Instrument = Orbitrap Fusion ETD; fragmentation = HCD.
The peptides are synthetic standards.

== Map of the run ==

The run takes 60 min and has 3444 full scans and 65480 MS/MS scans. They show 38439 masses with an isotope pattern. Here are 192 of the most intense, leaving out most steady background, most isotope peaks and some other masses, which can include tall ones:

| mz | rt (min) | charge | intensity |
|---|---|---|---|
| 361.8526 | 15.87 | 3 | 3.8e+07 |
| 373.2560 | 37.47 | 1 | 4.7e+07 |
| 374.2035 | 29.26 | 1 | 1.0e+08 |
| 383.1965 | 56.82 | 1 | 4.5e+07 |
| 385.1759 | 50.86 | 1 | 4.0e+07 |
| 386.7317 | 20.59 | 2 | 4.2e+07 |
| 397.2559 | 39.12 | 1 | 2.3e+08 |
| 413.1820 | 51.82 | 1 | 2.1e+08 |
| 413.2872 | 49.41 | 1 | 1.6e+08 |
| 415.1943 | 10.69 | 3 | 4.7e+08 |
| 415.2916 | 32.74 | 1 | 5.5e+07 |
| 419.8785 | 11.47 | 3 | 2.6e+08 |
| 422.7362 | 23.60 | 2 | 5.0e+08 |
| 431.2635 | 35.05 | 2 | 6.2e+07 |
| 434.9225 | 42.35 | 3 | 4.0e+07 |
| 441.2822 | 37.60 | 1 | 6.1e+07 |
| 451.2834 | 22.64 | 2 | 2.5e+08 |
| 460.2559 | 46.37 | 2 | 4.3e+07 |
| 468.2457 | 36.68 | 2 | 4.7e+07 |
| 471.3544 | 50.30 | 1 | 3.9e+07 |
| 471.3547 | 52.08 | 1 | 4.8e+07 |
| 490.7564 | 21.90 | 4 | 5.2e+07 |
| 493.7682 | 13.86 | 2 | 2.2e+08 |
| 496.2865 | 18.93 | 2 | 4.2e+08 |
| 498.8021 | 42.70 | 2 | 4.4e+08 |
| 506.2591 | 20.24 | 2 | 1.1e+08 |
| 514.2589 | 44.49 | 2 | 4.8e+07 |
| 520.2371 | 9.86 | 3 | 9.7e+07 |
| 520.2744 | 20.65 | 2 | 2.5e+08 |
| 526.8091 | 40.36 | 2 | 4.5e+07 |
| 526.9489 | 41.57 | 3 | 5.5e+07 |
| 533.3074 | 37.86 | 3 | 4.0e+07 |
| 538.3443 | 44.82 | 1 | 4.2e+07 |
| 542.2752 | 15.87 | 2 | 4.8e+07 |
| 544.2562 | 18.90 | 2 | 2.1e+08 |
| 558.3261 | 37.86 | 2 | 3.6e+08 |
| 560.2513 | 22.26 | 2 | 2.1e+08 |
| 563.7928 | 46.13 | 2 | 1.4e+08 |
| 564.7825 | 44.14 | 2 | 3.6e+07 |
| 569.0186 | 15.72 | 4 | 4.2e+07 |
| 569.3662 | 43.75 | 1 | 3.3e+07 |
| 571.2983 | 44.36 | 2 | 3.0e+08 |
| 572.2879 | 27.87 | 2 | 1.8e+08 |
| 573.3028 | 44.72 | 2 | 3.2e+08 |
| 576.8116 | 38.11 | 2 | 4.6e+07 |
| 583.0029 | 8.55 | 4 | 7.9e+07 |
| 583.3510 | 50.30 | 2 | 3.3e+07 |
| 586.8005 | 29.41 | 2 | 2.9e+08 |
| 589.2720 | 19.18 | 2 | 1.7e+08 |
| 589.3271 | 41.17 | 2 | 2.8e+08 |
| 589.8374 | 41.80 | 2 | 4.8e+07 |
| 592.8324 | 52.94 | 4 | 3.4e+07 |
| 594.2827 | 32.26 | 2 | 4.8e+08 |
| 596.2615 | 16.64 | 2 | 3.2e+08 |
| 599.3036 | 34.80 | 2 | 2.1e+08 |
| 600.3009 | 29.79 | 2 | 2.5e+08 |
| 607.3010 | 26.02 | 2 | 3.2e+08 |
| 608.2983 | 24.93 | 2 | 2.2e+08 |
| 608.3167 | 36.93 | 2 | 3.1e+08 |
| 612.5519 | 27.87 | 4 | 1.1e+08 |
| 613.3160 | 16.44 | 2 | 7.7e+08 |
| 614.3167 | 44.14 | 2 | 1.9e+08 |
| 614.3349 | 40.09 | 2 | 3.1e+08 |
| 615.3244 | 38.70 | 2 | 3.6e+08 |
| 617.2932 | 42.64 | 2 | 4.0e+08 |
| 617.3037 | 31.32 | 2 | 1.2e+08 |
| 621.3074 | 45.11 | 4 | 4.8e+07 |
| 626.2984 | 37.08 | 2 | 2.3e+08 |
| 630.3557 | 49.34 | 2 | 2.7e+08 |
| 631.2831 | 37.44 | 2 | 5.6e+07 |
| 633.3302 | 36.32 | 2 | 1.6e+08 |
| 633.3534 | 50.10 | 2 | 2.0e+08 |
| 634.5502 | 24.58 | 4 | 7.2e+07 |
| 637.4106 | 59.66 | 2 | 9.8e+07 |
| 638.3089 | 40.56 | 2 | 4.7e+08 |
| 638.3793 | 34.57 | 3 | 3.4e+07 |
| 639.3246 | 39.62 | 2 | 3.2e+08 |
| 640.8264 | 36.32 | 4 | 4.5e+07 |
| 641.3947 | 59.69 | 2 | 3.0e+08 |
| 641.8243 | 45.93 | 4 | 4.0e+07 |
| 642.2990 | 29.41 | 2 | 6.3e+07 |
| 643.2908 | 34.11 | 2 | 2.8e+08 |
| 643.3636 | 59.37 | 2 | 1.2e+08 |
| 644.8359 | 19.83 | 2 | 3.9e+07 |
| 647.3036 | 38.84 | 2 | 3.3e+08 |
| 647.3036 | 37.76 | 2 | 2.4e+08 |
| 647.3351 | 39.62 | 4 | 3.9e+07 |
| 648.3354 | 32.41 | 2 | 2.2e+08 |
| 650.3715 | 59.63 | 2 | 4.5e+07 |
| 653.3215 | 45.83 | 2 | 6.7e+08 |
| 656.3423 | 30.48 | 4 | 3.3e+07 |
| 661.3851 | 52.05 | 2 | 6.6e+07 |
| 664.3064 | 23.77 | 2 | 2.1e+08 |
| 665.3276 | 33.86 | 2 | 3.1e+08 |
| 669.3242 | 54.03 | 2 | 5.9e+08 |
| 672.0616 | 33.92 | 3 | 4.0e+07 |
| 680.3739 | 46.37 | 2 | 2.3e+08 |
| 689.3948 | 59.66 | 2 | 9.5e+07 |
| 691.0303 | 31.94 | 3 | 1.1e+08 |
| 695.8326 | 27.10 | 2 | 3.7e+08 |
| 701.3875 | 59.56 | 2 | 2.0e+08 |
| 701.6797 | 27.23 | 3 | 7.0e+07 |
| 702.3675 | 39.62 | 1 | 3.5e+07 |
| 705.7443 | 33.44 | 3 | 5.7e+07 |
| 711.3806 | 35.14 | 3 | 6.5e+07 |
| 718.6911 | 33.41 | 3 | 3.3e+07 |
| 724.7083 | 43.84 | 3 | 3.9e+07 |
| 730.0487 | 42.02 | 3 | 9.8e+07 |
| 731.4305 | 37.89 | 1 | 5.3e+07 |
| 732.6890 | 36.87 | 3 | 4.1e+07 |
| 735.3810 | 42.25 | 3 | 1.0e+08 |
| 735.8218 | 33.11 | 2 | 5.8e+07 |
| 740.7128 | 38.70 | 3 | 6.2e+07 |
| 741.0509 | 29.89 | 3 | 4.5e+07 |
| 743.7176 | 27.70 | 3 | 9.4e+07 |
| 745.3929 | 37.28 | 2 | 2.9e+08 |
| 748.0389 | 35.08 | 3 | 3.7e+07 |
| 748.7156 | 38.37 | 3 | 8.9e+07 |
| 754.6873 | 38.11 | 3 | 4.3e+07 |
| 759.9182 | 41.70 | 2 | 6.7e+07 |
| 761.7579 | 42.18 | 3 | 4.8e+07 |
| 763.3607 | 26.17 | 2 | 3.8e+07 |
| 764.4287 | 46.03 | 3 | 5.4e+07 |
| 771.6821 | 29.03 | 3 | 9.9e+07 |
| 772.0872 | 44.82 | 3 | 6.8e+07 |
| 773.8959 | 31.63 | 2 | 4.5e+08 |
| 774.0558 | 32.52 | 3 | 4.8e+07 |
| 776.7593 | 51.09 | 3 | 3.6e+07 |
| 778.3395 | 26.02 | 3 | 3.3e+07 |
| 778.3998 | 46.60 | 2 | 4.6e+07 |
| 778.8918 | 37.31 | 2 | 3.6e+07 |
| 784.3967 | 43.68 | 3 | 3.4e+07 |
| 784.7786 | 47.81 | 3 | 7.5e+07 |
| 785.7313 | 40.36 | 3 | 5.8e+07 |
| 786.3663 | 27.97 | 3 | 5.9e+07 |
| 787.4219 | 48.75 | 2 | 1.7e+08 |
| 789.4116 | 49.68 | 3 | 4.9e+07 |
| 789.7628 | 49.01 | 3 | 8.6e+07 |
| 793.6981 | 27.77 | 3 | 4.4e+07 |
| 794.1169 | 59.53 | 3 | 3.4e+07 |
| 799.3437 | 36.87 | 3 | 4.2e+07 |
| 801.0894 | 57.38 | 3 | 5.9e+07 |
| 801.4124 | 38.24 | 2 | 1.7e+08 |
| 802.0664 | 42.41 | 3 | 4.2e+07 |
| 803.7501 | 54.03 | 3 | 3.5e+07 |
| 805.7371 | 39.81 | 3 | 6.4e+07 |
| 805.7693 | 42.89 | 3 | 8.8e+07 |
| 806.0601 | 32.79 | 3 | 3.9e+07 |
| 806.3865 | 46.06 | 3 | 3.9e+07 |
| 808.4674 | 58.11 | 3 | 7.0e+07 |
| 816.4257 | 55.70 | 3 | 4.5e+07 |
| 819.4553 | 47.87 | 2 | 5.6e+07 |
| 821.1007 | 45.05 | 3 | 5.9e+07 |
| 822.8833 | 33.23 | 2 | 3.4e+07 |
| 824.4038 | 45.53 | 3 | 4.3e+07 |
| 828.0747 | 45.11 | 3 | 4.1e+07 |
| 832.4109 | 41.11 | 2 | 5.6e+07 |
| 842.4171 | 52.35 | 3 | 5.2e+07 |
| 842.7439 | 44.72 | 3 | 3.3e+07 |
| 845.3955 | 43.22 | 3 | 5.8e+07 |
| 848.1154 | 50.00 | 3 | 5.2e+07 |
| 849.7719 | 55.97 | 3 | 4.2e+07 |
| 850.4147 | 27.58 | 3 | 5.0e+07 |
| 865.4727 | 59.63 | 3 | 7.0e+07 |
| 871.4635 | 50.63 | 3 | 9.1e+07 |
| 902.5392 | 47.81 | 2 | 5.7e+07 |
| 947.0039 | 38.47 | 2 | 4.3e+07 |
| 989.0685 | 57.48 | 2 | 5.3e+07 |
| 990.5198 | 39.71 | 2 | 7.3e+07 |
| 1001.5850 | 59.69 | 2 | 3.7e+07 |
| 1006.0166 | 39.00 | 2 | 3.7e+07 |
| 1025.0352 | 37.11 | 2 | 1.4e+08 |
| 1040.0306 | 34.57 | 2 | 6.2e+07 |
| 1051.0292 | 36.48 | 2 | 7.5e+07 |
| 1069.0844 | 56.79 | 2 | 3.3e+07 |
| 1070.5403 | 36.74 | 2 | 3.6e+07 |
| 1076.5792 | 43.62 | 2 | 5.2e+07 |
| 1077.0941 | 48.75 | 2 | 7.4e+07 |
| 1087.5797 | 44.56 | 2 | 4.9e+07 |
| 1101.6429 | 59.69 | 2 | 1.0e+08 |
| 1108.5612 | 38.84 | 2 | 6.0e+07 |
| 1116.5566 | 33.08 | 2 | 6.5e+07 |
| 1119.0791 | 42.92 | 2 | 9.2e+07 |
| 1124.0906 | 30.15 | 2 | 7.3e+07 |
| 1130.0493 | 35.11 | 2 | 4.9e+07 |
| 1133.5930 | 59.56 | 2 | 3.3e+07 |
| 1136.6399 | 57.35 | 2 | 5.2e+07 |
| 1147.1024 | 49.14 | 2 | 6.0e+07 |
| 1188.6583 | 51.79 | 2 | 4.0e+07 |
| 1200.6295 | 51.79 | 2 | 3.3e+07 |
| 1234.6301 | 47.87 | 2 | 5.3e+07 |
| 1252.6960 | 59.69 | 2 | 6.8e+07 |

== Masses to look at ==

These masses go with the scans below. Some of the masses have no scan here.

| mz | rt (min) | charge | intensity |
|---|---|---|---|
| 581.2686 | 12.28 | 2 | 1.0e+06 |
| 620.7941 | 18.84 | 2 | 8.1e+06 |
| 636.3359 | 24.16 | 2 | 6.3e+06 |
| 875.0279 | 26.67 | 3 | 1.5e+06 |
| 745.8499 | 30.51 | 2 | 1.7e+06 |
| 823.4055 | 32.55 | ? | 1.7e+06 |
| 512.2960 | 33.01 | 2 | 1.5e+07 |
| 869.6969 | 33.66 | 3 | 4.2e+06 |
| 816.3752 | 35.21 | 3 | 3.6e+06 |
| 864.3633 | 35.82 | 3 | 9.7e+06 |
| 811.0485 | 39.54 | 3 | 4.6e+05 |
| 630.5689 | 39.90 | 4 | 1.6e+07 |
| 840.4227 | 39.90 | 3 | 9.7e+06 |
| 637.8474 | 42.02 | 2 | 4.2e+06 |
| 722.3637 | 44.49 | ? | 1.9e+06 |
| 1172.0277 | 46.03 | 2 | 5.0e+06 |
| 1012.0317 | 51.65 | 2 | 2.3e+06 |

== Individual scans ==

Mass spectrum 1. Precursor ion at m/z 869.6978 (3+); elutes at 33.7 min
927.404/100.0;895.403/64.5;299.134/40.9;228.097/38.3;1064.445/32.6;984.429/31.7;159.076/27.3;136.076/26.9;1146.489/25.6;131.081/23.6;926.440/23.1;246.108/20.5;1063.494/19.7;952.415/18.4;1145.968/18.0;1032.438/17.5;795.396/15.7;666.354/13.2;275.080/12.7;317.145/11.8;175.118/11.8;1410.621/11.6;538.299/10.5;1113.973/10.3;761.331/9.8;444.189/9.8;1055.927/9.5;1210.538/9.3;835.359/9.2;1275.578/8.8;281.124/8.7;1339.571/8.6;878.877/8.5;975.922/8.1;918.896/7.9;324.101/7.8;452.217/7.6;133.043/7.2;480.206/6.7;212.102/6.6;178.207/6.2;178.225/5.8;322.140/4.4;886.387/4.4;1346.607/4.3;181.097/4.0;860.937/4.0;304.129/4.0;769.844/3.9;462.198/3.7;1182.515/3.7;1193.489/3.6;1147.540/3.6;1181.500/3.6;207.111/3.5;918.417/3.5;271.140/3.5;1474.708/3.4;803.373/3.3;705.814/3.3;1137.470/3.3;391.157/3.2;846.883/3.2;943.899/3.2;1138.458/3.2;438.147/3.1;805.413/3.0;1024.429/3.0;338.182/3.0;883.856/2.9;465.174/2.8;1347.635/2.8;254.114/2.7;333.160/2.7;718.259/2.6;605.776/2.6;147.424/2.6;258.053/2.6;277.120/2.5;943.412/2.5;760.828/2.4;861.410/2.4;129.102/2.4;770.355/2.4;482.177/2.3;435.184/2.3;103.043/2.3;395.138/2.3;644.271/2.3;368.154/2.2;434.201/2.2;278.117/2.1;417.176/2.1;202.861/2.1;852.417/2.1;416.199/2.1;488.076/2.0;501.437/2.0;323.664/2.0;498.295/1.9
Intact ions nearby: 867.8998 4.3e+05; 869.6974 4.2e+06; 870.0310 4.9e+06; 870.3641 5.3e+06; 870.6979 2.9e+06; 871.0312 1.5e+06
Best candidate: SASAYC[+57.0215]NPSMQAEM[+15.9949]HMEQSLYR
ID confidence: 99%
Lower-ranked matches: -
Peak labels:
m/z 175.118: y(1)
m/z 338.182: y(2)
m/z 538.299: y(4)
m/z 666.354: y(5)
m/z 795.396: y(6)
m/z 926.440: y(7)
m/z 1063.494: y(8)
m/z 1210.538: y(9)
m/z 605.776: y(9)++
m/z 1339.571: y(10)
m/z 1410.621: y(11)
m/z 705.814: y(11)++
m/z 769.844: y(12)++
m/z 835.359: y(13)++
m/z 878.877: y(14)++
m/z 927.404: y(15)++
m/z 984.429: y(16)++
m/z 1064.445: y(17)++
m/z 1145.968: y(18)++
m/z 1181.500: y(19)++
m/z 159.076: b(2)
m/z 246.108: b(3)
m/z 317.145: b(4)
m/z 480.206: b(5)
m/z 1193.489: y(9)-NH3
m/z 1275.578: y(10)-CH4SO
m/z 1346.607: y(11)-CH4SO
m/z 760.828: y(12)-H2O++
m/z 761.331: y(12)-NH3++
m/z 803.373: y(13)-CH4SO++
m/z 846.883: y(14)-CH4SO++
m/z 895.403: y(15)-CH4SO++
m/z 918.417: y(15)-H2O++
m/z 918.896: y(15)-NH3++
m/z 952.415: y(16)-CH4SO++
m/z 975.922: y(16)-NH3++
m/z 1032.438: y(17)-CH4SO++
m/z 1055.927: y(17)-NH3++
m/z 1113.973: y(18)-CH4SO++
m/z 1137.470: y(18)-NH3++
m/z 228.097: b(3)-H2O
m/z 299.134: b(4)-H2O
m/z 462.198: b(5)-H2O
m/z 131.081: a(2)
m/z 452.217: a(5)
m/z 212.102: int(NP)
m/z 275.080: int(C[+57.0215]N)
m/z 304.129: int(SAY-H2O)
m/z 322.140: int(SAY)
m/z 324.101: int(YC[+57.0215])
m/z 395.138: int(AYC[+57.0215])
m/z 438.147: int(YC[+57.0215]N)
m/z 444.189: int(PSMQ)
m/z 482.177: int(SAYC[+57.0215])
m/z 644.271: int(PSMQAE)
m/z 133.043: immonium C(cam)
m/z 136.076: immonium Y
m/z 770.355: y(12)++ isotope

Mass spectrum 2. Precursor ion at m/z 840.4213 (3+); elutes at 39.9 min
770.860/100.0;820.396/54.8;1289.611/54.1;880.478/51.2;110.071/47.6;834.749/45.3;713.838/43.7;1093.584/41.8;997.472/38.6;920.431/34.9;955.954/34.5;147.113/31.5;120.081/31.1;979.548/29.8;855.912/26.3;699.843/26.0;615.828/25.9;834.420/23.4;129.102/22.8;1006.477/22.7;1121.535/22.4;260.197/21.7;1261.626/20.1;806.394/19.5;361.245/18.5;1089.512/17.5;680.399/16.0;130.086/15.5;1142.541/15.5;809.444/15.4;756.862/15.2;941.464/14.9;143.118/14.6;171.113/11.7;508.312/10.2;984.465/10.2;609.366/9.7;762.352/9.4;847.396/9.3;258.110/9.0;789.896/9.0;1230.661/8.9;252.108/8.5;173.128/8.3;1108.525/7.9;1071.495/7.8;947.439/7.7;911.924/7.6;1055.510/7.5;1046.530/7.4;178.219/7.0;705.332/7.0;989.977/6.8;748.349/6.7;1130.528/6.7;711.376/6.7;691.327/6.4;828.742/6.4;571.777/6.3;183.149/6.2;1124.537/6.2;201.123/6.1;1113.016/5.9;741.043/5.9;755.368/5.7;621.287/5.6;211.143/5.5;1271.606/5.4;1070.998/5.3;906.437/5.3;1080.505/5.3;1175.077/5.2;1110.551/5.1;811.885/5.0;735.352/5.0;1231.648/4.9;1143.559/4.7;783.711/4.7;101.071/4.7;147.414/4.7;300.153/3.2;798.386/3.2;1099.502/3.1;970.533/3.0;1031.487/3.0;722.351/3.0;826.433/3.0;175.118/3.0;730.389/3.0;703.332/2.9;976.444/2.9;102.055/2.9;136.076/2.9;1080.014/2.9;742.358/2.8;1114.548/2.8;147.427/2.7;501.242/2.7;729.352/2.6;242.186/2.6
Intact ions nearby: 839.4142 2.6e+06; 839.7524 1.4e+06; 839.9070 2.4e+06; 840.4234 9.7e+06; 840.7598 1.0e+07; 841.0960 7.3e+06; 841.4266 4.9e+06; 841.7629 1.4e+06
Best candidate: GLEQIERDNSFHNVAEATFTLK
ID confidence: 99%
Lower-ranked matches: -
Peak labels:
m/z 147.113: y(1)
m/z 260.197: y(2)
m/z 361.245: y(3)
m/z 508.312: y(4)
m/z 609.366: y(5)
m/z 680.399: y(6)
m/z 809.444: y(7)
m/z 880.478: y(8)
m/z 979.548: y(9)
m/z 1093.584: y(10)
m/z 1230.661: y(11)
m/z 615.828: y(11)++
m/z 789.896: y(14)++
m/z 989.977: y(17)++
m/z 1046.530: y(18)++
m/z 1110.551: y(19)++
m/z 1175.077: y(20)++
m/z 783.711: y(20)+++
m/z 171.113: b(2)
m/z 300.153: b(3)
m/z 826.433: b(7)
m/z 941.464: b(8)
m/z 1055.510: b(9)
m/z 1142.541: b(10)
m/z 571.777: b(10)++
m/z 1289.611: b(11)
m/z 713.838: b(12)++
m/z 770.860: b(13)++
m/z 820.396: b(14)++
m/z 855.912: b(15)++
m/z 920.431: b(16)++
m/z 955.954: b(17)++
m/z 1006.477: b(18)++
m/z 1080.014: b(19)++
m/z 1130.528: b(20)++
m/z 129.102: y(1)-H2O
m/z 130.086: y(1)-NH3
m/z 242.186: y(2)-H2O
m/z 1124.537: b(10)-H2O
m/z 1271.606: b(11)-H2O
m/z 705.332: b(12)-NH3++
m/z 762.352: b(13)-NH3++
m/z 811.885: b(14)-NH3++
m/z 911.924: b(16)-NH3++
m/z 947.439: b(17)-NH3++
m/z 997.472: b(18)-H2O++
m/z 1070.998: b(19)-H2O++
m/z 1071.495: b(19)-NH3++
m/z 1121.535: b(20)-H2O++
m/z 143.118: a(2)
m/z 1114.548: a(10)
m/z 1261.626: a(11)
m/z 834.420: precursor-H2O+++
m/z 834.749: precursor-NH3+++
m/z 252.108: int(HN)
m/z 258.110: int(EQ)
m/z 101.071: immonium Q
m/z 102.055: immonium E
m/z 110.071: immonium H
m/z 120.081: immonium F
m/z 1080.505: b(19)++ isotope
m/z 1143.559: b(10) isotope
m/z 1231.648: y(11) isotope

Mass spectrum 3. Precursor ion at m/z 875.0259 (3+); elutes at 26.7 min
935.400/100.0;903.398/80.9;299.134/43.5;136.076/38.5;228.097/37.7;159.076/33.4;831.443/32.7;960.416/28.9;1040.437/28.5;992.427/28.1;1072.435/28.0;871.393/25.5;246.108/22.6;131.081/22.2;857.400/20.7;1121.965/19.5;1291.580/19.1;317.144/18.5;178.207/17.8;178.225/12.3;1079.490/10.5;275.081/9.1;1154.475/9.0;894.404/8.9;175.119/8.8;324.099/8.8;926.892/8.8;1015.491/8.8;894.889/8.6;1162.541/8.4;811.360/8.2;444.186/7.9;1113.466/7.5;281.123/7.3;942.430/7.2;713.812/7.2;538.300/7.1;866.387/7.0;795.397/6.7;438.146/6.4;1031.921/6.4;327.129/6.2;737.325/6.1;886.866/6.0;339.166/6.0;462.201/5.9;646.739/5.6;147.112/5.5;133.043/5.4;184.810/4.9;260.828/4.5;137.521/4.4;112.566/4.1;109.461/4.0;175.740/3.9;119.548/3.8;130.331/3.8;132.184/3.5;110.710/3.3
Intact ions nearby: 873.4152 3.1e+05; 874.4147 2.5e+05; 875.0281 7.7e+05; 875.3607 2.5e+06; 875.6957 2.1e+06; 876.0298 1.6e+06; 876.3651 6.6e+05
Compared with scan 1, the neutral mass is about 15.98 Da heavier. Recurring here: that scan's b(2), b(3), b(4), y(1), y(4) and y(6). Shifted by that mass, divided by the ion's charge: scan 1's y(7) to 942.430, y(8) to 1079.490, y(11)++ to 713.812, y(14)++ to 886.866, y(15)++ to 935.400.
Best candidate: SASAYC[+57.0215]NPSMQAEM[+15.9949]HM[+15.9949]EQSLYR
ID confidence: 90%
Lower-ranked matches: SASAYC[+57.0215]NPSM[+15.9949]QAEMHM[+15.9949]EQSLYR (confidence 10%)
The doubt is over which residue is modified.
Peak labels for the leading candidate:
m/z 175.119: y(1)
m/z 538.300: y(4)
m/z 795.397: y(6)
m/z 942.430: y(7)
m/z 1079.490: y(8)
m/z 713.812: y(11)++
m/z 886.866: y(14)++
m/z 935.400: y(15)++
m/z 992.427: y(16)++
m/z 1072.435: y(17)++
m/z 159.076: b(2)
m/z 246.108: b(3)
m/z 317.144: b(4)
m/z 1015.491: y(8)-CH4SO
m/z 1162.541: y(9)-CH4SO
m/z 1291.580: y(10)-CH4SO
m/z 903.398: y(15)-CH4SO++
m/z 926.892: y(15)-NH3++
m/z 960.416: y(16)-CH4SO++
m/z 1040.437: y(17)-CH4SO++
m/z 228.097: b(3)-H2O
m/z 299.134: b(4)-H2O
m/z 462.201: b(5)-H2O
m/z 131.081: a(2)
m/z 275.081: int(C[+57.0215]N)
m/z 324.099: int(YC[+57.0215])
m/z 438.146: int(YC[+57.0215]N)
m/z 444.186: int(PSMQ)
m/z 133.043: immonium C(cam)
m/z 136.076: immonium Y

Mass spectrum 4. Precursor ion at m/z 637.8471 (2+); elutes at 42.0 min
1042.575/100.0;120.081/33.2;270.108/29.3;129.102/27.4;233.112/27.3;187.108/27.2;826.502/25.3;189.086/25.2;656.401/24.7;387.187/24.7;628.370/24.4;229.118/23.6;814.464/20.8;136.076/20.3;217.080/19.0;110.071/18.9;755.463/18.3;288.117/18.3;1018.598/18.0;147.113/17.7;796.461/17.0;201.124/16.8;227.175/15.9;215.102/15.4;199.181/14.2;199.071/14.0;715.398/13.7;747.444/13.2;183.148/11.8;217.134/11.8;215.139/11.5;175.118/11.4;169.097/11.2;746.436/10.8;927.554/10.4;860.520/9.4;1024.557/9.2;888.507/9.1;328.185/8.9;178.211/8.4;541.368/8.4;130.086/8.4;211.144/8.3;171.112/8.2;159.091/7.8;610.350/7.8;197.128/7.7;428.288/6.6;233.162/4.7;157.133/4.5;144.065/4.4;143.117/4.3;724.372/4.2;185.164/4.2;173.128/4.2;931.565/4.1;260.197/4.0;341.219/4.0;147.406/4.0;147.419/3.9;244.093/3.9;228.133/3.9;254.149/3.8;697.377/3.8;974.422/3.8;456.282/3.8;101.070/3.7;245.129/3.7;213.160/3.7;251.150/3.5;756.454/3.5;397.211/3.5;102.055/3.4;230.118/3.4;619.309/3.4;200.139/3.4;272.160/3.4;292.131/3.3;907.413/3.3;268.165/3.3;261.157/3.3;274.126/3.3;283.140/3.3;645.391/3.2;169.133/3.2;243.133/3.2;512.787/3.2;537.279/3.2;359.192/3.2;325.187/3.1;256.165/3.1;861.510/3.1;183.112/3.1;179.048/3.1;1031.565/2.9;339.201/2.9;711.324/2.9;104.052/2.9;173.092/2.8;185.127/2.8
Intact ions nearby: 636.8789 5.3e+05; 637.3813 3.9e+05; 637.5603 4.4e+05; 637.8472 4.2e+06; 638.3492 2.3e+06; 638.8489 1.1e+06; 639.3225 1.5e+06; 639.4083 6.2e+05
Best candidate: unknown

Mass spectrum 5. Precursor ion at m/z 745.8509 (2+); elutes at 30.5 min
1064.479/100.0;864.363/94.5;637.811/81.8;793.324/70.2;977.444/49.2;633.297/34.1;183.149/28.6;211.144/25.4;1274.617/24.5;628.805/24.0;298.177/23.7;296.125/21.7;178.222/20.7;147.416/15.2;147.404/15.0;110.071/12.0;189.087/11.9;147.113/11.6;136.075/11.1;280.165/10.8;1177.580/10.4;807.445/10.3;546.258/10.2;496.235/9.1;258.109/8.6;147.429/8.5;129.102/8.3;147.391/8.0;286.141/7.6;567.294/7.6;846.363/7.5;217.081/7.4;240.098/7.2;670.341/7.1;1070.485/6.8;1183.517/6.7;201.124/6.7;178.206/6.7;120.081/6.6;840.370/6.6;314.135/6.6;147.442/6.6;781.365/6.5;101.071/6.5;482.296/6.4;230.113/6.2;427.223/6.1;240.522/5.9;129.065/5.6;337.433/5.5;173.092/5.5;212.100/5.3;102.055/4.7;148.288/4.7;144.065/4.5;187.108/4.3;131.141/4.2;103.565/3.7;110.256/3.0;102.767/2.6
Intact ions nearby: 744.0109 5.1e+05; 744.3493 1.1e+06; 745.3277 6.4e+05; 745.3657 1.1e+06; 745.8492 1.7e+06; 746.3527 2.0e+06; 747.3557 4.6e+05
Best candidate: DTPLSLAC[+57.0215]SGGRQE
ID confidence: 99%
Lower-ranked matches: -
Peak labels:
m/z 546.258: y(5)
m/z 633.297: y(6)
m/z 793.324: y(7)
m/z 864.363: y(8)
m/z 977.444: y(9)
m/z 1064.479: y(10)
m/z 1177.580: y(11)
m/z 1274.617: y(12)
m/z 637.811: y(12)++
m/z 217.081: b(2)
m/z 314.135: b(3)
m/z 427.223: b(4)
m/z 258.109: y(2)-H2O
m/z 846.363: y(8)-H2O
m/z 628.805: y(12)-H2O++
m/z 296.125: b(3)-H2O
m/z 496.235: b(5)-H2O
m/z 189.087: a(2)
m/z 286.141: a(3)
m/z 183.149: int(PL-CO)
m/z 201.124: int(LS)
m/z 211.144: int(PL)
m/z 280.165: int(PLS-H2O)
m/z 298.177: int(PLS)
m/z 482.296: int(PLSLA)
m/z 101.071: immonium Q
m/z 102.055: immonium E

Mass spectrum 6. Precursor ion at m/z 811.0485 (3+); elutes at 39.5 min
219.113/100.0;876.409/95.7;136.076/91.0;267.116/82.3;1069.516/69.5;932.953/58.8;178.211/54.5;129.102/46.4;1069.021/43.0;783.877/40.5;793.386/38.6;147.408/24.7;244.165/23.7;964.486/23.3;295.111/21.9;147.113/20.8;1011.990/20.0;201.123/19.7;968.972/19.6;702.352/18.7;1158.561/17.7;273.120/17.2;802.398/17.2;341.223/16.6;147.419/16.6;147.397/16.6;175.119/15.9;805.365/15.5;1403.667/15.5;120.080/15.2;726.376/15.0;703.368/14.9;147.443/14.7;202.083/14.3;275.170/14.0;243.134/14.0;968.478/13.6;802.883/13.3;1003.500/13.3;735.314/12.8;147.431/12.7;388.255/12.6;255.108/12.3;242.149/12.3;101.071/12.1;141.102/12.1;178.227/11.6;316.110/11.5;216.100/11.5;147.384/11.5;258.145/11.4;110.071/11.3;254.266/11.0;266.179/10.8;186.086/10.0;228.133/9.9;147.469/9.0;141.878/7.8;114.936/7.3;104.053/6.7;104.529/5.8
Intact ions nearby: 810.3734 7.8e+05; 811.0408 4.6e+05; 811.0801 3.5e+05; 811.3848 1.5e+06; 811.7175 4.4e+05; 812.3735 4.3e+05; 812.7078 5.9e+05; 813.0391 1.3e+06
Best candidate: YMNSALGQYSSAGHC[+57.0215]ALTMLQK
ID confidence: 99%
Lower-ranked matches: -
Peak labels:
m/z 147.113: y(1)
m/z 275.170: y(2)
m/z 388.255: y(3)
m/z 964.486: y(8)
m/z 1158.561: y(10)
m/z 1403.667: y(13)
m/z 702.352: y(13)++
m/z 783.877: y(14)++
m/z 876.409: y(16)++
m/z 932.953: y(17)++
m/z 968.478: y(18)++
m/z 1011.990: y(19)++
m/z 1069.021: y(20)++
m/z 295.111: b(2)
m/z 129.102: y(1)-H2O
m/z 258.145: y(2)-NH3
m/z 1003.500: y(19)-NH3++
m/z 267.116: a(2)
m/z 805.365: precursor-NH3+++
m/z 186.086: int(GQ)
m/z 202.083: int(NS)
m/z 216.100: int(SAG)
m/z 242.149: int(LQ)
m/z 255.108: int(NSA-H2O)
m/z 273.120: int(NSA)
m/z 101.071: immonium Q
m/z 104.053: immonium M
m/z 110.071: immonium H
m/z 136.076: immonium Y
m/z 968.972: y(18)++ isotope
m/z 1069.516: y(20)++ isotope

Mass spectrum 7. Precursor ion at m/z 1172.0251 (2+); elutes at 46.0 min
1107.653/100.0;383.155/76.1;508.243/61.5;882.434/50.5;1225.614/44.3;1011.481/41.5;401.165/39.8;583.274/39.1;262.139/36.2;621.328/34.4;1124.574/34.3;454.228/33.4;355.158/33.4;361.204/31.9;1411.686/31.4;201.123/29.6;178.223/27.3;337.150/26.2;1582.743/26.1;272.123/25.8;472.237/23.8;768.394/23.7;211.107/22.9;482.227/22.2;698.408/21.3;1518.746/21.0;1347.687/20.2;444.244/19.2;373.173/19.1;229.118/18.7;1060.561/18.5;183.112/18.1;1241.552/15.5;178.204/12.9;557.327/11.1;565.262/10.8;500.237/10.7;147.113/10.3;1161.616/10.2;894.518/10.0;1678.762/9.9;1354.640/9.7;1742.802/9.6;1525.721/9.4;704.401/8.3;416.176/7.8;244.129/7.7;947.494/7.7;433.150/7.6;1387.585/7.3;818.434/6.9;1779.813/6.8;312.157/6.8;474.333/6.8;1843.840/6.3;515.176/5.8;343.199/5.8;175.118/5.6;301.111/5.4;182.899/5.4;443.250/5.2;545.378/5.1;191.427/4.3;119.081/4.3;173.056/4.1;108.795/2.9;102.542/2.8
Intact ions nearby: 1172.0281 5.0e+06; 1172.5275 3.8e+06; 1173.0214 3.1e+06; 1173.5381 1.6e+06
Best candidate: EVGDVTC[+57.0215]GNGETLENFLM[+15.9949]VDK
ID confidence: 99%
Lower-ranked matches: -
Peak labels:
m/z 147.113: y(1)
m/z 262.139: y(2)
m/z 361.204: y(3)
m/z 508.243: y(4)
m/z 621.328: y(5)
m/z 768.394: y(6)
m/z 882.434: y(7)
m/z 1011.481: y(8)
m/z 1124.574: y(9)
m/z 1225.614: y(10)
m/z 1354.640: y(11)
m/z 1411.686: y(12)
m/z 1525.721: y(13)
m/z 1582.743: y(14)
m/z 1742.802: y(15)
m/z 1843.840: y(16)
m/z 229.118: b(2)
m/z 401.165: b(4)
m/z 500.237: b(5)
m/z 244.129: y(2)-H2O
m/z 343.199: y(3)-H2O
m/z 444.244: y(4)-CH4SO
m/z 557.327: y(5)-CH4SO
m/z 704.401: y(6)-CH4SO
m/z 818.434: y(7)-CH4SO
m/z 947.494: y(8)-CH4SO
m/z 1060.561: y(9)-CH4SO
m/z 1161.616: y(10)-CH4SO
m/z 1347.687: y(12)-CH4SO
m/z 1518.746: y(14)-CH4SO
m/z 1678.762: y(15)-CH4SO
m/z 1779.813: y(16)-CH4SO
m/z 211.107: b(2)-H2O
m/z 383.155: b(4)-H2O
m/z 482.227: b(5)-H2O
m/z 583.274: b(6)-H2O
m/z 201.123: a(2)
m/z 373.173: a(4)
m/z 472.237: a(5)
m/z 173.056: int(GD)
m/z 272.123: int(VGD)
m/z 301.111: int(NGE)
m/z 433.150: int(TC[+57.0215]GN)

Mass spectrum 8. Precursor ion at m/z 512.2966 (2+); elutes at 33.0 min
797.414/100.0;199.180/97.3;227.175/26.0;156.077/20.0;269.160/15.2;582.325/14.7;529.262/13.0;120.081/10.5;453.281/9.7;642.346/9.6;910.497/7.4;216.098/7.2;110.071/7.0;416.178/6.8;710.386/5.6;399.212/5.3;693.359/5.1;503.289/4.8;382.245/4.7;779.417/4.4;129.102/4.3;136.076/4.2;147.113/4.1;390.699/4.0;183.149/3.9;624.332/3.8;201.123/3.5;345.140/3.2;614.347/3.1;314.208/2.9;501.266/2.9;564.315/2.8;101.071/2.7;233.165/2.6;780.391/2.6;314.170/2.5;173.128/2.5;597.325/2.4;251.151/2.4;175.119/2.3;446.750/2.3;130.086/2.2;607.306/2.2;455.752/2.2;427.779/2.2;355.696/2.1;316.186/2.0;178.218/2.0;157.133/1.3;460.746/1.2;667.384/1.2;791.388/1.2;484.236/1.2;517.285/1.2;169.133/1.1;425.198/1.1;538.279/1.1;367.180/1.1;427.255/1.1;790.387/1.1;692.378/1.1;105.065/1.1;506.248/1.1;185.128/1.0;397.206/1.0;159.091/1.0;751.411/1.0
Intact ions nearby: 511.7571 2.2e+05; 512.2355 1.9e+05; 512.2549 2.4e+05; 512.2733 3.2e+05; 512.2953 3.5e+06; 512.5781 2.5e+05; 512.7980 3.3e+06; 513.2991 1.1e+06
Best candidate: LISQEALLH
ID confidence: 99%
Lower-ranked matches: -
Peak labels:
m/z 156.077: y(1)
m/z 269.160: y(2)
m/z 382.245: y(3)
m/z 453.281: y(4)
m/z 582.325: y(5)
m/z 710.386: y(6)
m/z 355.696: y(6)++
m/z 797.414: y(7)
m/z 399.212: y(7)++
m/z 910.497: y(8)
m/z 455.752: y(8)++
m/z 227.175: b(2)
m/z 314.208: b(3)
m/z 642.346: b(6)
m/z 251.151: y(2)-H2O
m/z 564.315: y(5)-H2O
m/z 692.378: y(6)-H2O
m/z 693.359: y(6)-NH3
m/z 780.391: y(7)-NH3
m/z 390.699: y(7)-NH3++
m/z 446.750: y(8)-H2O++
m/z 624.332: b(6)-H2O
m/z 199.180: a(2)
m/z 614.347: a(6)
m/z 503.289: precursor-H2O++
m/z 157.133: int(AL-CO)
m/z 173.128: int(IS-CO)
m/z 185.128: int(AL)
m/z 201.123: int(IS)
m/z 216.098: int(SQ)
m/z 314.170: int(EAL)
m/z 345.140: int(SQE)
m/z 416.178: int(SQEA)
m/z 427.255: int(EALL)
m/z 101.071: immonium Q
m/z 110.071: immonium H

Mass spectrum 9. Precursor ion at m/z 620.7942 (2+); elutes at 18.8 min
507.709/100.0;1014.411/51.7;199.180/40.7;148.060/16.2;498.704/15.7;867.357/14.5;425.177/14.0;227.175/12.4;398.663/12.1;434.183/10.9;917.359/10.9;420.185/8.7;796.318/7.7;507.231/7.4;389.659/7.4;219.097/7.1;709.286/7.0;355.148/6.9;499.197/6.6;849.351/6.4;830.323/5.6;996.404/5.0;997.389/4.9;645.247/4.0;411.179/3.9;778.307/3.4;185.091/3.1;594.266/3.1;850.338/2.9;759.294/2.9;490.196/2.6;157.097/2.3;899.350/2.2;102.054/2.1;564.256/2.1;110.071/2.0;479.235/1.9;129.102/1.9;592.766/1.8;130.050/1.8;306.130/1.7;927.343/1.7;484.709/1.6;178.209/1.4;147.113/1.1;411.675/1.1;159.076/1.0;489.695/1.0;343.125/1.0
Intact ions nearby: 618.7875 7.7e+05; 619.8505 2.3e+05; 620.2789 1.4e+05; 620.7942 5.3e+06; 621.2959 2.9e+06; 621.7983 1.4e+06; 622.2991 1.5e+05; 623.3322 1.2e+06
Best candidate: LLPSANHSDSAE
ID confidence: 99%
Lower-ranked matches: -
Peak labels:
m/z 148.060: y(1)
m/z 219.097: y(2)
m/z 306.130: y(3)
m/z 645.247: y(6)
m/z 759.294: y(7)
m/z 830.323: y(8)
m/z 917.359: y(9)
m/z 1014.411: y(10)
m/z 507.709: y(10)++
m/z 564.256: y(11)++
m/z 227.175: b(2)
m/z 130.050: y(1)-H2O
m/z 899.350: y(9)-H2O
m/z 996.404: y(10)-H2O
m/z 997.389: y(10)-NH3
m/z 498.704: y(10)-H2O++
m/z 499.197: y(10)-NH3++
m/z 199.180: a(2)
m/z 157.097: int(PS-CO)
m/z 159.076: int(SA)
m/z 185.091: int(PS)
m/z 507.231: int(PSANH)
m/z 594.266: int(PSANHS)
m/z 102.054: immonium E
m/z 110.071: immonium H

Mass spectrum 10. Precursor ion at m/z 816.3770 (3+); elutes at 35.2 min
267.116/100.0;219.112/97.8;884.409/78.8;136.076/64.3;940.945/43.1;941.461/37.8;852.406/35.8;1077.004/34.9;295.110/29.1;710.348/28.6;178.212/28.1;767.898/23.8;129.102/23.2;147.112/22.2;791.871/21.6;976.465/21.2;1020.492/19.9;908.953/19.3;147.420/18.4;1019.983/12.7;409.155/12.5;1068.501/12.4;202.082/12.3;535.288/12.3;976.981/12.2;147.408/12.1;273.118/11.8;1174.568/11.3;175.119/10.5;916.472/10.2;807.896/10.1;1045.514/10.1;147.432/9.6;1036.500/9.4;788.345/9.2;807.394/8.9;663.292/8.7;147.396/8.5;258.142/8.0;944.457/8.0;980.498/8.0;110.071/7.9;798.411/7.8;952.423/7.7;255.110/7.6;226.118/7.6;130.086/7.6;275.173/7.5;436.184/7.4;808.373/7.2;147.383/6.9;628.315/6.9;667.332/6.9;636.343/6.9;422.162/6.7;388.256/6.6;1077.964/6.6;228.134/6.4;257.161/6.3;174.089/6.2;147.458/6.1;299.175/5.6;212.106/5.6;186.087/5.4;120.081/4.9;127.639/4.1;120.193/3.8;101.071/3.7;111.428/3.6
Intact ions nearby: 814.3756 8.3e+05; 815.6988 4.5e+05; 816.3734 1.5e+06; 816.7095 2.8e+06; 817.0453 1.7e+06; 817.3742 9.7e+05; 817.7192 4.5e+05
Against scan 6, this peptide measures about 15.99 Da heavier. Recurring here: that scan's b(2), y(1), y(2) and y(3). Moved by the same mass, divided by the ion's charge: that scan's y(10) to 1174.568, y(13)++ to 710.348, y(14)++ to 791.871, y(16)++ to 884.409, y(17)++ to 940.945.
Best candidate: YMNSALGQYSSAGHC[+57.0215]ALTM[+15.9949]LQK
ID confidence: 99%
Lower-ranked matches: -
Peak labels:
m/z 147.112: y(1)
m/z 275.173: y(2)
m/z 388.256: y(3)
m/z 535.288: y(4)
m/z 636.343: y(5)
m/z 980.498: y(8)
m/z 1174.568: y(10)
m/z 710.348: y(13)++
m/z 791.871: y(14)++
m/z 884.409: y(16)++
m/z 940.945: y(17)++
m/z 976.465: y(18)++
m/z 1019.983: y(19)++
m/z 1077.004: y(20)++
m/z 295.110: b(2)
m/z 409.155: b(3)
m/z 129.102: y(1)-H2O
m/z 130.086: y(1)-NH3
m/z 257.161: y(2)-H2O
m/z 258.142: y(2)-NH3
m/z 852.406: y(16)-CH4SO++
m/z 908.953: y(17)-CH4SO++
m/z 1068.501: y(20)-NH3++
m/z 663.292: b(6)-NH3
m/z 1077.964: b(20)-H2O++
m/z 267.116: a(2)
m/z 174.089: int(NS-CO)
m/z 186.087: int(GQ)
m/z 202.082: int(NS)
m/z 255.110: int(NSA-H2O)
m/z 273.118: int(NSA)
m/z 299.175: int(LGQ)
m/z 436.184: int(GQYS)
m/z 101.071: immonium Q
m/z 110.071: immonium H
m/z 136.076: immonium Y
m/z 941.461: y(17)++ isotope
m/z 976.981: y(18)++ isotope
m/z 1020.492: y(19)++ isotope

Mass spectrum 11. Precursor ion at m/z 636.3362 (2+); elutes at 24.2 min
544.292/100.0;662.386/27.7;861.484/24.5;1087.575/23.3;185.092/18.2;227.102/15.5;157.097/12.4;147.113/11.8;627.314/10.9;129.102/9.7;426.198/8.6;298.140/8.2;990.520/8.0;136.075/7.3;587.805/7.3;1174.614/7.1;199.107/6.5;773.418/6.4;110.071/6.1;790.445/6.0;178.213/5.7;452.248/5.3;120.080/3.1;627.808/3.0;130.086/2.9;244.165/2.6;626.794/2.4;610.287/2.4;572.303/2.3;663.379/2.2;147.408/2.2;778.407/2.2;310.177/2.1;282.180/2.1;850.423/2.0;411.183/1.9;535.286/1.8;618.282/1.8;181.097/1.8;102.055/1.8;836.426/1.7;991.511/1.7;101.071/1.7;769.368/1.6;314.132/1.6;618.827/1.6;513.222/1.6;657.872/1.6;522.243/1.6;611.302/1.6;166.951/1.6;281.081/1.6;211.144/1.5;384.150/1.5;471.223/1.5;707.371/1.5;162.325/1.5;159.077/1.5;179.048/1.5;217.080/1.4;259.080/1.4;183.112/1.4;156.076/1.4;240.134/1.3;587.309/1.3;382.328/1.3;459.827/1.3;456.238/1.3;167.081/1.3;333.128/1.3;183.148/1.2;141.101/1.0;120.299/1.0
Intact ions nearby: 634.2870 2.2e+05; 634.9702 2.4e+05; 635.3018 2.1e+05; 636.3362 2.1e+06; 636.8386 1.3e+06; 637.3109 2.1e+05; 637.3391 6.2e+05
Best candidate: PSPEAQPIAAYK
ID confidence: 99%
Lower-ranked matches: -
Peak labels:
m/z 147.113: y(1)
m/z 310.177: y(2)
m/z 452.248: y(4)
m/z 662.386: y(6)
m/z 790.445: y(7)
m/z 861.484: y(8)
m/z 990.520: y(9)
m/z 1087.575: y(10)
m/z 544.292: y(10)++
m/z 1174.614: y(11)
m/z 587.805: y(11)++
m/z 185.092: b(2)
m/z 411.183: b(4)
m/z 610.287: b(6)
m/z 129.102: y(1)-H2O
m/z 130.086: y(1)-NH3
m/z 773.418: y(7)-NH3
m/z 535.286: y(10)-H2O++
m/z 167.081: b(2)-H2O
m/z 157.097: a(2)
m/z 627.808: precursor-NH3++
m/z 183.148: int(PI-CO)
m/z 199.107: int(PE-CO)
m/z 211.144: int(PI)
m/z 227.102: int(PE)
m/z 282.180: int(PIA)
m/z 298.140: int(PEA)
m/z 314.132: int(SPE)
m/z 426.198: int(PEAQ)
m/z 101.071: immonium Q
m/z 102.055: immonium E
m/z 136.075: immonium Y
m/z 663.379: y(6) isotope
m/z 991.511: y(9) isotope

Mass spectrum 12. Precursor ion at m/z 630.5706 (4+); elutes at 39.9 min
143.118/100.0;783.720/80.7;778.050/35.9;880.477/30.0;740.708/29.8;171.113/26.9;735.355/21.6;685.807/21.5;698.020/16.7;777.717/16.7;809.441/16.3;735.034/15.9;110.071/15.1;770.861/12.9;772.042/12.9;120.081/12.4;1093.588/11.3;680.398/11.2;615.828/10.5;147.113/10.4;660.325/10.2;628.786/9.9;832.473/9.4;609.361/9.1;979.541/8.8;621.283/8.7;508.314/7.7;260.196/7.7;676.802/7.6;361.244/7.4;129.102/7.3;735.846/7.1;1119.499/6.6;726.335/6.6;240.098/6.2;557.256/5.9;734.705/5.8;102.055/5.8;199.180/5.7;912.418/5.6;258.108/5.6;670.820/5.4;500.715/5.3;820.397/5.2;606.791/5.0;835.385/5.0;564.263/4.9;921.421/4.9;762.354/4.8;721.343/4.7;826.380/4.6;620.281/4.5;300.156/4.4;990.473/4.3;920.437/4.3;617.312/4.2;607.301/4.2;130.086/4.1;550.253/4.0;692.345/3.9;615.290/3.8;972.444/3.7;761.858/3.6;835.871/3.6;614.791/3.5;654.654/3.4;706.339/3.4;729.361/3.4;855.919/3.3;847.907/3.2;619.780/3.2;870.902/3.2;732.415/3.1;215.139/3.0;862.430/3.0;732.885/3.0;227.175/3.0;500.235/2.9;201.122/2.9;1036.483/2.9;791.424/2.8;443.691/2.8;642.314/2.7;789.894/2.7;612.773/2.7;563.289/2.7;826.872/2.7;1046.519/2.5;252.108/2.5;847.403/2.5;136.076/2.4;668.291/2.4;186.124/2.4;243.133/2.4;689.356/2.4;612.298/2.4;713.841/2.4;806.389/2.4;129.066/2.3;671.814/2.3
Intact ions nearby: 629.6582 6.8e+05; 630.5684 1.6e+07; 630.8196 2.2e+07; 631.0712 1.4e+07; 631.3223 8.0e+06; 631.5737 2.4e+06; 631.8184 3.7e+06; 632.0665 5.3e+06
Same neutral mass as scan 2, at another charge and at about the same time. Recurring here: scan 2's y(7), y(8), y(9), y(10), y(11)++, y(14)++, y(18)++ and y(20)+++.
Best candidate: GLEQIERDNSFHNVAEATFTLK
ID confidence: 99%
Lower-ranked matches: -
Peak labels:
m/z 147.113: y(1)
m/z 260.196: y(2)
m/z 361.244: y(3)
m/z 508.314: y(4)
m/z 609.361: y(5)
m/z 680.398: y(6)
m/z 809.441: y(7)
m/z 880.477: y(8)
m/z 979.541: y(9)
m/z 1093.588: y(10)
m/z 615.828: y(11)++
m/z 689.356: y(12)++
m/z 732.885: y(13)++
m/z 789.894: y(14)++
m/z 847.403: y(15)++
m/z 617.312: y(16)+++
m/z 660.325: y(17)+++
m/z 1046.519: y(18)++
m/z 698.020: y(18)+++
m/z 740.708: y(19)+++
m/z 783.720: y(20)+++
m/z 171.113: b(2)
m/z 300.156: b(3)
m/z 713.841: b(12)++
m/z 770.861: b(13)++
m/z 820.397: b(14)++
m/z 855.919: b(15)++
m/z 920.437: b(16)++
m/z 129.102: y(1)-H2O
m/z 130.086: y(1)-NH3
m/z 791.424: y(7)-H2O
m/z 761.858: b(13)-H2O++
m/z 762.354: b(13)-NH3++
m/z 143.118: a(2)
m/z 215.139: int(TL)
m/z 240.098: int(EQ-H2O)
m/z 243.133: int(LE)
m/z 252.108: int(HN)
m/z 258.108: int(EQ)
m/z 500.235: int(EQIE)
m/z 102.055: immonium E
m/z 110.071: immonium H
m/z 120.081: immonium F
m/z 847.907: y(15)++ isotope

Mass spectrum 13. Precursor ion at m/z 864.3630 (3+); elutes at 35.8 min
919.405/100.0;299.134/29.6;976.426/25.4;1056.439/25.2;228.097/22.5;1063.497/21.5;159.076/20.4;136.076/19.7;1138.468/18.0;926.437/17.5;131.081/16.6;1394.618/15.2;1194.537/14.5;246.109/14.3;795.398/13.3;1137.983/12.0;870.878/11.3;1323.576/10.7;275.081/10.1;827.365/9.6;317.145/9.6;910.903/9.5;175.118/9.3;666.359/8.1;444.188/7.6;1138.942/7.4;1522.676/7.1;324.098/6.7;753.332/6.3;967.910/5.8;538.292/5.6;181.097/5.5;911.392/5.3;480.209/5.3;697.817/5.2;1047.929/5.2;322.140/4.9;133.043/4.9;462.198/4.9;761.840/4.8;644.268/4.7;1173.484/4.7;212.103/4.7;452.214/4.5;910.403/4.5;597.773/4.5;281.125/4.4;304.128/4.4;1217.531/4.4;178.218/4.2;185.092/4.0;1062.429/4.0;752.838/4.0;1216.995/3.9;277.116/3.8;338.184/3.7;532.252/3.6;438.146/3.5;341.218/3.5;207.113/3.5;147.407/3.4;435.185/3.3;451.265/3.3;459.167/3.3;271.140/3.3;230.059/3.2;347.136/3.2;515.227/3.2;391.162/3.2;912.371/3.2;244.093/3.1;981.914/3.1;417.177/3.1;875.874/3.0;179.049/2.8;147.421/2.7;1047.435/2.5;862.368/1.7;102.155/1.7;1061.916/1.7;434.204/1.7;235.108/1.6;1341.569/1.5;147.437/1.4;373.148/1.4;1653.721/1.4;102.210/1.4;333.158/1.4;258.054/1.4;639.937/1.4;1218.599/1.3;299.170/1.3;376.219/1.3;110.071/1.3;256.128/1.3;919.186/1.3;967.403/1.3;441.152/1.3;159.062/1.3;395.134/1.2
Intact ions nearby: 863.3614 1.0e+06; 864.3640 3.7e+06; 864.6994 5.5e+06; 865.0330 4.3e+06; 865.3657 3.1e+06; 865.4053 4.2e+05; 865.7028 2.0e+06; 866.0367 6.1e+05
Relative to scan 1, the neutral mass is about 16.00 Da lighter. Recurring here: that scan's b(5), y(1), y(2), y(4), y(5), y(6), y(7) and y(8). Shifted by that mass, divided by the ion's charge: that scan's y(9) to 1194.537, y(9)++ to 597.773, y(10) to 1323.576, y(11) to 1394.618, y(11)++ to 697.817.
Best candidate: SASAYC[+57.0215]NPSMQAEMHMEQSLYR
ID confidence: 99%
Lower-ranked matches: -
Peak labels:
m/z 175.118: y(1)
m/z 338.184: y(2)
m/z 451.265: y(3)
m/z 538.292: y(4)
m/z 666.359: y(5)
m/z 795.398: y(6)
m/z 926.437: y(7)
m/z 1063.497: y(8)
m/z 532.252: y(8)++
m/z 1194.537: y(9)
m/z 597.773: y(9)++
m/z 1323.576: y(10)
m/z 1394.618: y(11)
m/z 697.817: y(11)++
m/z 1522.676: y(12)
m/z 761.840: y(12)++
m/z 1653.721: y(13)
m/z 827.365: y(13)++
m/z 870.878: y(14)++
m/z 919.405: y(15)++
m/z 976.426: y(16)++
m/z 1056.439: y(17)++
m/z 1173.484: y(19)++
m/z 1216.995: y(20)++
m/z 159.076: b(2)
m/z 246.109: b(3)
m/z 317.145: b(4)
m/z 480.209: b(5)
m/z 752.838: y(12)-H2O++
m/z 753.332: y(12)-NH3++
m/z 862.368: y(14)-NH3++
m/z 910.403: y(15)-H2O++
m/z 967.910: y(16)-NH3++
m/z 1047.435: y(17)-H2O++
m/z 1047.929: y(17)-NH3++
m/z 228.097: b(3)-H2O
m/z 299.134: b(4)-H2O
m/z 462.198: b(5)-H2O
m/z 131.081: a(2)
m/z 452.214: a(5)
m/z 185.092: int(PS)
m/z 207.113: int(AY-CO)
m/z 212.103: int(NP)
m/z 235.108: int(AY)
m/z 275.081: int(C[+57.0215]N)
m/z 304.128: int(SAY-H2O)
m/z 322.140: int(SAY)
m/z 324.098: int(YC[+57.0215])
m/z 347.136: int(SMQ)
m/z 395.134: int(AYC[+57.0215])
m/z 438.146: int(YC[+57.0215]N)
m/z 444.188: int(PSMQ)
m/z 459.167: int(C[+57.0215]NPS)
m/z 515.227: int(PSMQA)
m/z 644.268: int(PSMQAE)
m/z 110.071: immonium H
m/z 133.043: immonium C(cam)
m/z 136.076: immonium Y
m/z 910.903: y(15)-H2O++ isotope
m/z 911.392: y(15)-H2O++ 2nd isotope

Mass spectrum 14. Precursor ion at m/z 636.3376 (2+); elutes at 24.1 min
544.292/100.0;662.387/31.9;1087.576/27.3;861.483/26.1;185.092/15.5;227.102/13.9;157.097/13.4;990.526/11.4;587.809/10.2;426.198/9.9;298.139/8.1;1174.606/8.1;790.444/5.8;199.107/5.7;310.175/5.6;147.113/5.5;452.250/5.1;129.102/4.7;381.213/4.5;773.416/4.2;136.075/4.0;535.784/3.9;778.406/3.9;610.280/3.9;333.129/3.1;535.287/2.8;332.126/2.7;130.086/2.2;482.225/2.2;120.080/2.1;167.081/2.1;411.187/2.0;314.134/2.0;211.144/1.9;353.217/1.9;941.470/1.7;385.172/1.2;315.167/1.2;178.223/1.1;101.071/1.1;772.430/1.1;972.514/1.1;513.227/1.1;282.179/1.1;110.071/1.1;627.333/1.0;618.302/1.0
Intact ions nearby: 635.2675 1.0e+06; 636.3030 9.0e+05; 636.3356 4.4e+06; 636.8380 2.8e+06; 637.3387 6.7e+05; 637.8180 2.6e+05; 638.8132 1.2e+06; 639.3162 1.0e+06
The same precursor as scan 11 and at about the same time. Shared peaks include that scan's y(6), y(7), y(8), y(9), y(10), y(10)++, y(11) and y(11)++.
Best candidate: PSPEAQPIAAYK
ID confidence: 99%
Lower-ranked matches: -
Peak labels:
m/z 147.113: y(1)
m/z 310.175: y(2)
m/z 381.213: y(3)
m/z 452.250: y(4)
m/z 662.387: y(6)
m/z 790.444: y(7)
m/z 861.483: y(8)
m/z 990.526: y(9)
m/z 1087.576: y(10)
m/z 544.292: y(10)++
m/z 1174.606: y(11)
m/z 587.809: y(11)++
m/z 185.092: b(2)
m/z 411.187: b(4)
m/z 482.225: b(5)
m/z 610.280: b(6)
m/z 129.102: y(1)-H2O
m/z 130.086: y(1)-NH3
m/z 773.416: y(7)-NH3
m/z 972.514: y(9)-H2O
m/z 535.287: y(10)-H2O++
m/z 535.784: y(10)-NH3++
m/z 167.081: b(2)-H2O
m/z 157.097: a(2)
m/z 627.333: precursor-H2O++
m/z 199.107: int(PE-CO)
m/z 211.144: int(PI)
m/z 227.102: int(PE)
m/z 282.179: int(PIA)
m/z 298.139: int(PEA)
m/z 314.134: int(SPE)
m/z 353.217: int(PIAA)
m/z 385.172: int(SPEA)
m/z 426.198: int(PEAQ)
m/z 101.071: immonium Q
m/z 136.075: immonium Y

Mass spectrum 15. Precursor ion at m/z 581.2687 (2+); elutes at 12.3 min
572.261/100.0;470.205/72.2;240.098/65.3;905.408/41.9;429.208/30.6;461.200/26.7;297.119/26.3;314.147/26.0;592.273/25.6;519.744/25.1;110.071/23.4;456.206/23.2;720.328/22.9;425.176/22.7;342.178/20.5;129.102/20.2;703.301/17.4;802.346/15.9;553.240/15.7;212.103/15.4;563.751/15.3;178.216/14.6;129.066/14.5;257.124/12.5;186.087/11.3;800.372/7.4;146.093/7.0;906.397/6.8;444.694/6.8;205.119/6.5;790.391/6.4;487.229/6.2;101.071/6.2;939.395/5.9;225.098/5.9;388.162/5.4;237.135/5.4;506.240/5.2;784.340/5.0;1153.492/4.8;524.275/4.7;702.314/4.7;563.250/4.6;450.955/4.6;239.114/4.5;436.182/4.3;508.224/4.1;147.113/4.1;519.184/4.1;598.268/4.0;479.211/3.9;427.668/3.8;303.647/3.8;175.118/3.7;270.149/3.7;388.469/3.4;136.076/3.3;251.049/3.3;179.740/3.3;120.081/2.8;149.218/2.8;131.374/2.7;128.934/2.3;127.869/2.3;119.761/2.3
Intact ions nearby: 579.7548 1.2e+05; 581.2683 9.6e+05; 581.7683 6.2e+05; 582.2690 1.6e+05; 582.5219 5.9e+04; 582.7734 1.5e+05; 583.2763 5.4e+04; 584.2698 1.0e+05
Best candidate: QQGQQYSHVS
ID confidence: 99%
Lower-ranked matches: -
Peak labels:
m/z 205.119: y(2)
m/z 342.178: y(3)
m/z 429.208: y(4)
m/z 592.273: y(5)
m/z 720.328: y(6)
m/z 905.408: y(8)
m/z 257.124: b(2)
m/z 314.147: b(3)
m/z 479.211: b(8)++
m/z 702.314: y(6)-H2O
m/z 703.301: y(6)-NH3
m/z 444.694: y(8)-NH3++
m/z 508.224: y(9)-H2O++
m/z 239.114: b(2)-H2O
m/z 240.098: b(2)-NH3
m/z 297.119: b(3)-NH3
m/z 425.176: b(4)-NH3
m/z 553.240: b(5)-NH3
m/z 802.346: b(7)-H2O
m/z 939.395: b(8)-H2O
m/z 470.205: b(8)-H2O++
m/z 519.744: b(9)-H2O++
m/z 101.071: a(1)
m/z 572.261: precursor-H2O++
m/z 186.087: int(QG)
m/z 225.098: int(SH)
m/z 237.135: int(HV)
m/z 388.162: int(YSH)
m/z 487.229: int(YSHV)
m/z 110.071: immonium H
m/z 136.076: immonium Y
m/z 906.397: y(8) isotope

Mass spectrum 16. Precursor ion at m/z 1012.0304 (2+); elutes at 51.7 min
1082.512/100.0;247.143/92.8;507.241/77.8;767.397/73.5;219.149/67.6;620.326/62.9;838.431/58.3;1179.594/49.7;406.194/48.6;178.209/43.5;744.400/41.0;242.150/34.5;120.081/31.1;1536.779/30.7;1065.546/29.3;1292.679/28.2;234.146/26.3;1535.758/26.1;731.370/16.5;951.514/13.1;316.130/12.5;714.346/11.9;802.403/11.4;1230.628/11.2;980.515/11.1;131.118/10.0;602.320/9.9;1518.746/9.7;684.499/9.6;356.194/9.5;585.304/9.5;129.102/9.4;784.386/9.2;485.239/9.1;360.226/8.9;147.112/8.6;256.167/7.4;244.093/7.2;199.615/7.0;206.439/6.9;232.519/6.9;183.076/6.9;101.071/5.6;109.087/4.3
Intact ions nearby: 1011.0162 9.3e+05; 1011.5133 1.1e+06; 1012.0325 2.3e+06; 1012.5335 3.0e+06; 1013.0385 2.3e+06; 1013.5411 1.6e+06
Best candidate: FVIQNEINNLAFLTGDSK
ID confidence: 99%
Lower-ranked matches: -
Peak labels:
m/z 147.112: y(1)
m/z 234.146: y(2)
m/z 406.194: y(4)
m/z 507.241: y(5)
m/z 620.326: y(6)
m/z 767.397: y(7)
m/z 838.431: y(8)
m/z 951.514: y(9)
m/z 1065.546: y(10)
m/z 1179.594: y(11)
m/z 1292.679: y(12)
m/z 1535.758: y(14)
m/z 247.143: b(2)
m/z 360.226: b(3)
m/z 602.320: b(5)
m/z 731.370: b(6)
m/z 129.102: y(1)-H2O
m/z 1518.746: y(14)-NH3
m/z 585.304: b(5)-NH3
m/z 714.346: b(6)-NH3
m/z 219.149: a(2)
m/z 242.150: int(IQ)
m/z 244.093: int(NE)
m/z 356.194: int(IQN)
m/z 485.239: int(IQNE)
m/z 101.071: immonium Q
m/z 120.081: immonium F
m/z 1536.779: y(14) isotope

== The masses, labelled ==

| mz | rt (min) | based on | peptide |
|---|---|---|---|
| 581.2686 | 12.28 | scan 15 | QQGQQYSHVS |
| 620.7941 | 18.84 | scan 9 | LLPSANHSDSAE |
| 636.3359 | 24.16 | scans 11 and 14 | PSPEAQPIAAYK |
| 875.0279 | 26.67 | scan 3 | SASAYC[+57.0215]NPSMQAEM[+15.9949]HM[+15.9949]EQSLYR (site uncertain) |
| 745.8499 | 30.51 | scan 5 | DTPLSLAC[+57.0215]SGGRQE |
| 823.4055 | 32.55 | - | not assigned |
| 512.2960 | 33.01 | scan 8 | LISQEALLH |
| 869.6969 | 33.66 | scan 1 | SASAYC[+57.0215]NPSMQAEM[+15.9949]HMEQSLYR |
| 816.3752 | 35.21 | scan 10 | YMNSALGQYSSAGHC[+57.0215]ALTM[+15.9949]LQK |
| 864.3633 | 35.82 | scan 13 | SASAYC[+57.0215]NPSMQAEMHMEQSLYR |
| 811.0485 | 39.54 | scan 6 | YMNSALGQYSSAGHC[+57.0215]ALTMLQK |
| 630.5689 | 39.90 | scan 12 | GLEQIERDNSFHNVAEATFTLK |
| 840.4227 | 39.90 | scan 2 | GLEQIERDNSFHNVAEATFTLK |
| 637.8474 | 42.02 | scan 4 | not assigned |
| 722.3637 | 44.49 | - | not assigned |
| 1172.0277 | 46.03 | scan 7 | EVGDVTC[+57.0215]GNGETLENFLM[+15.9949]VDK |
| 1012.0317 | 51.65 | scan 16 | FVIQNEINNLAFLTGDSK |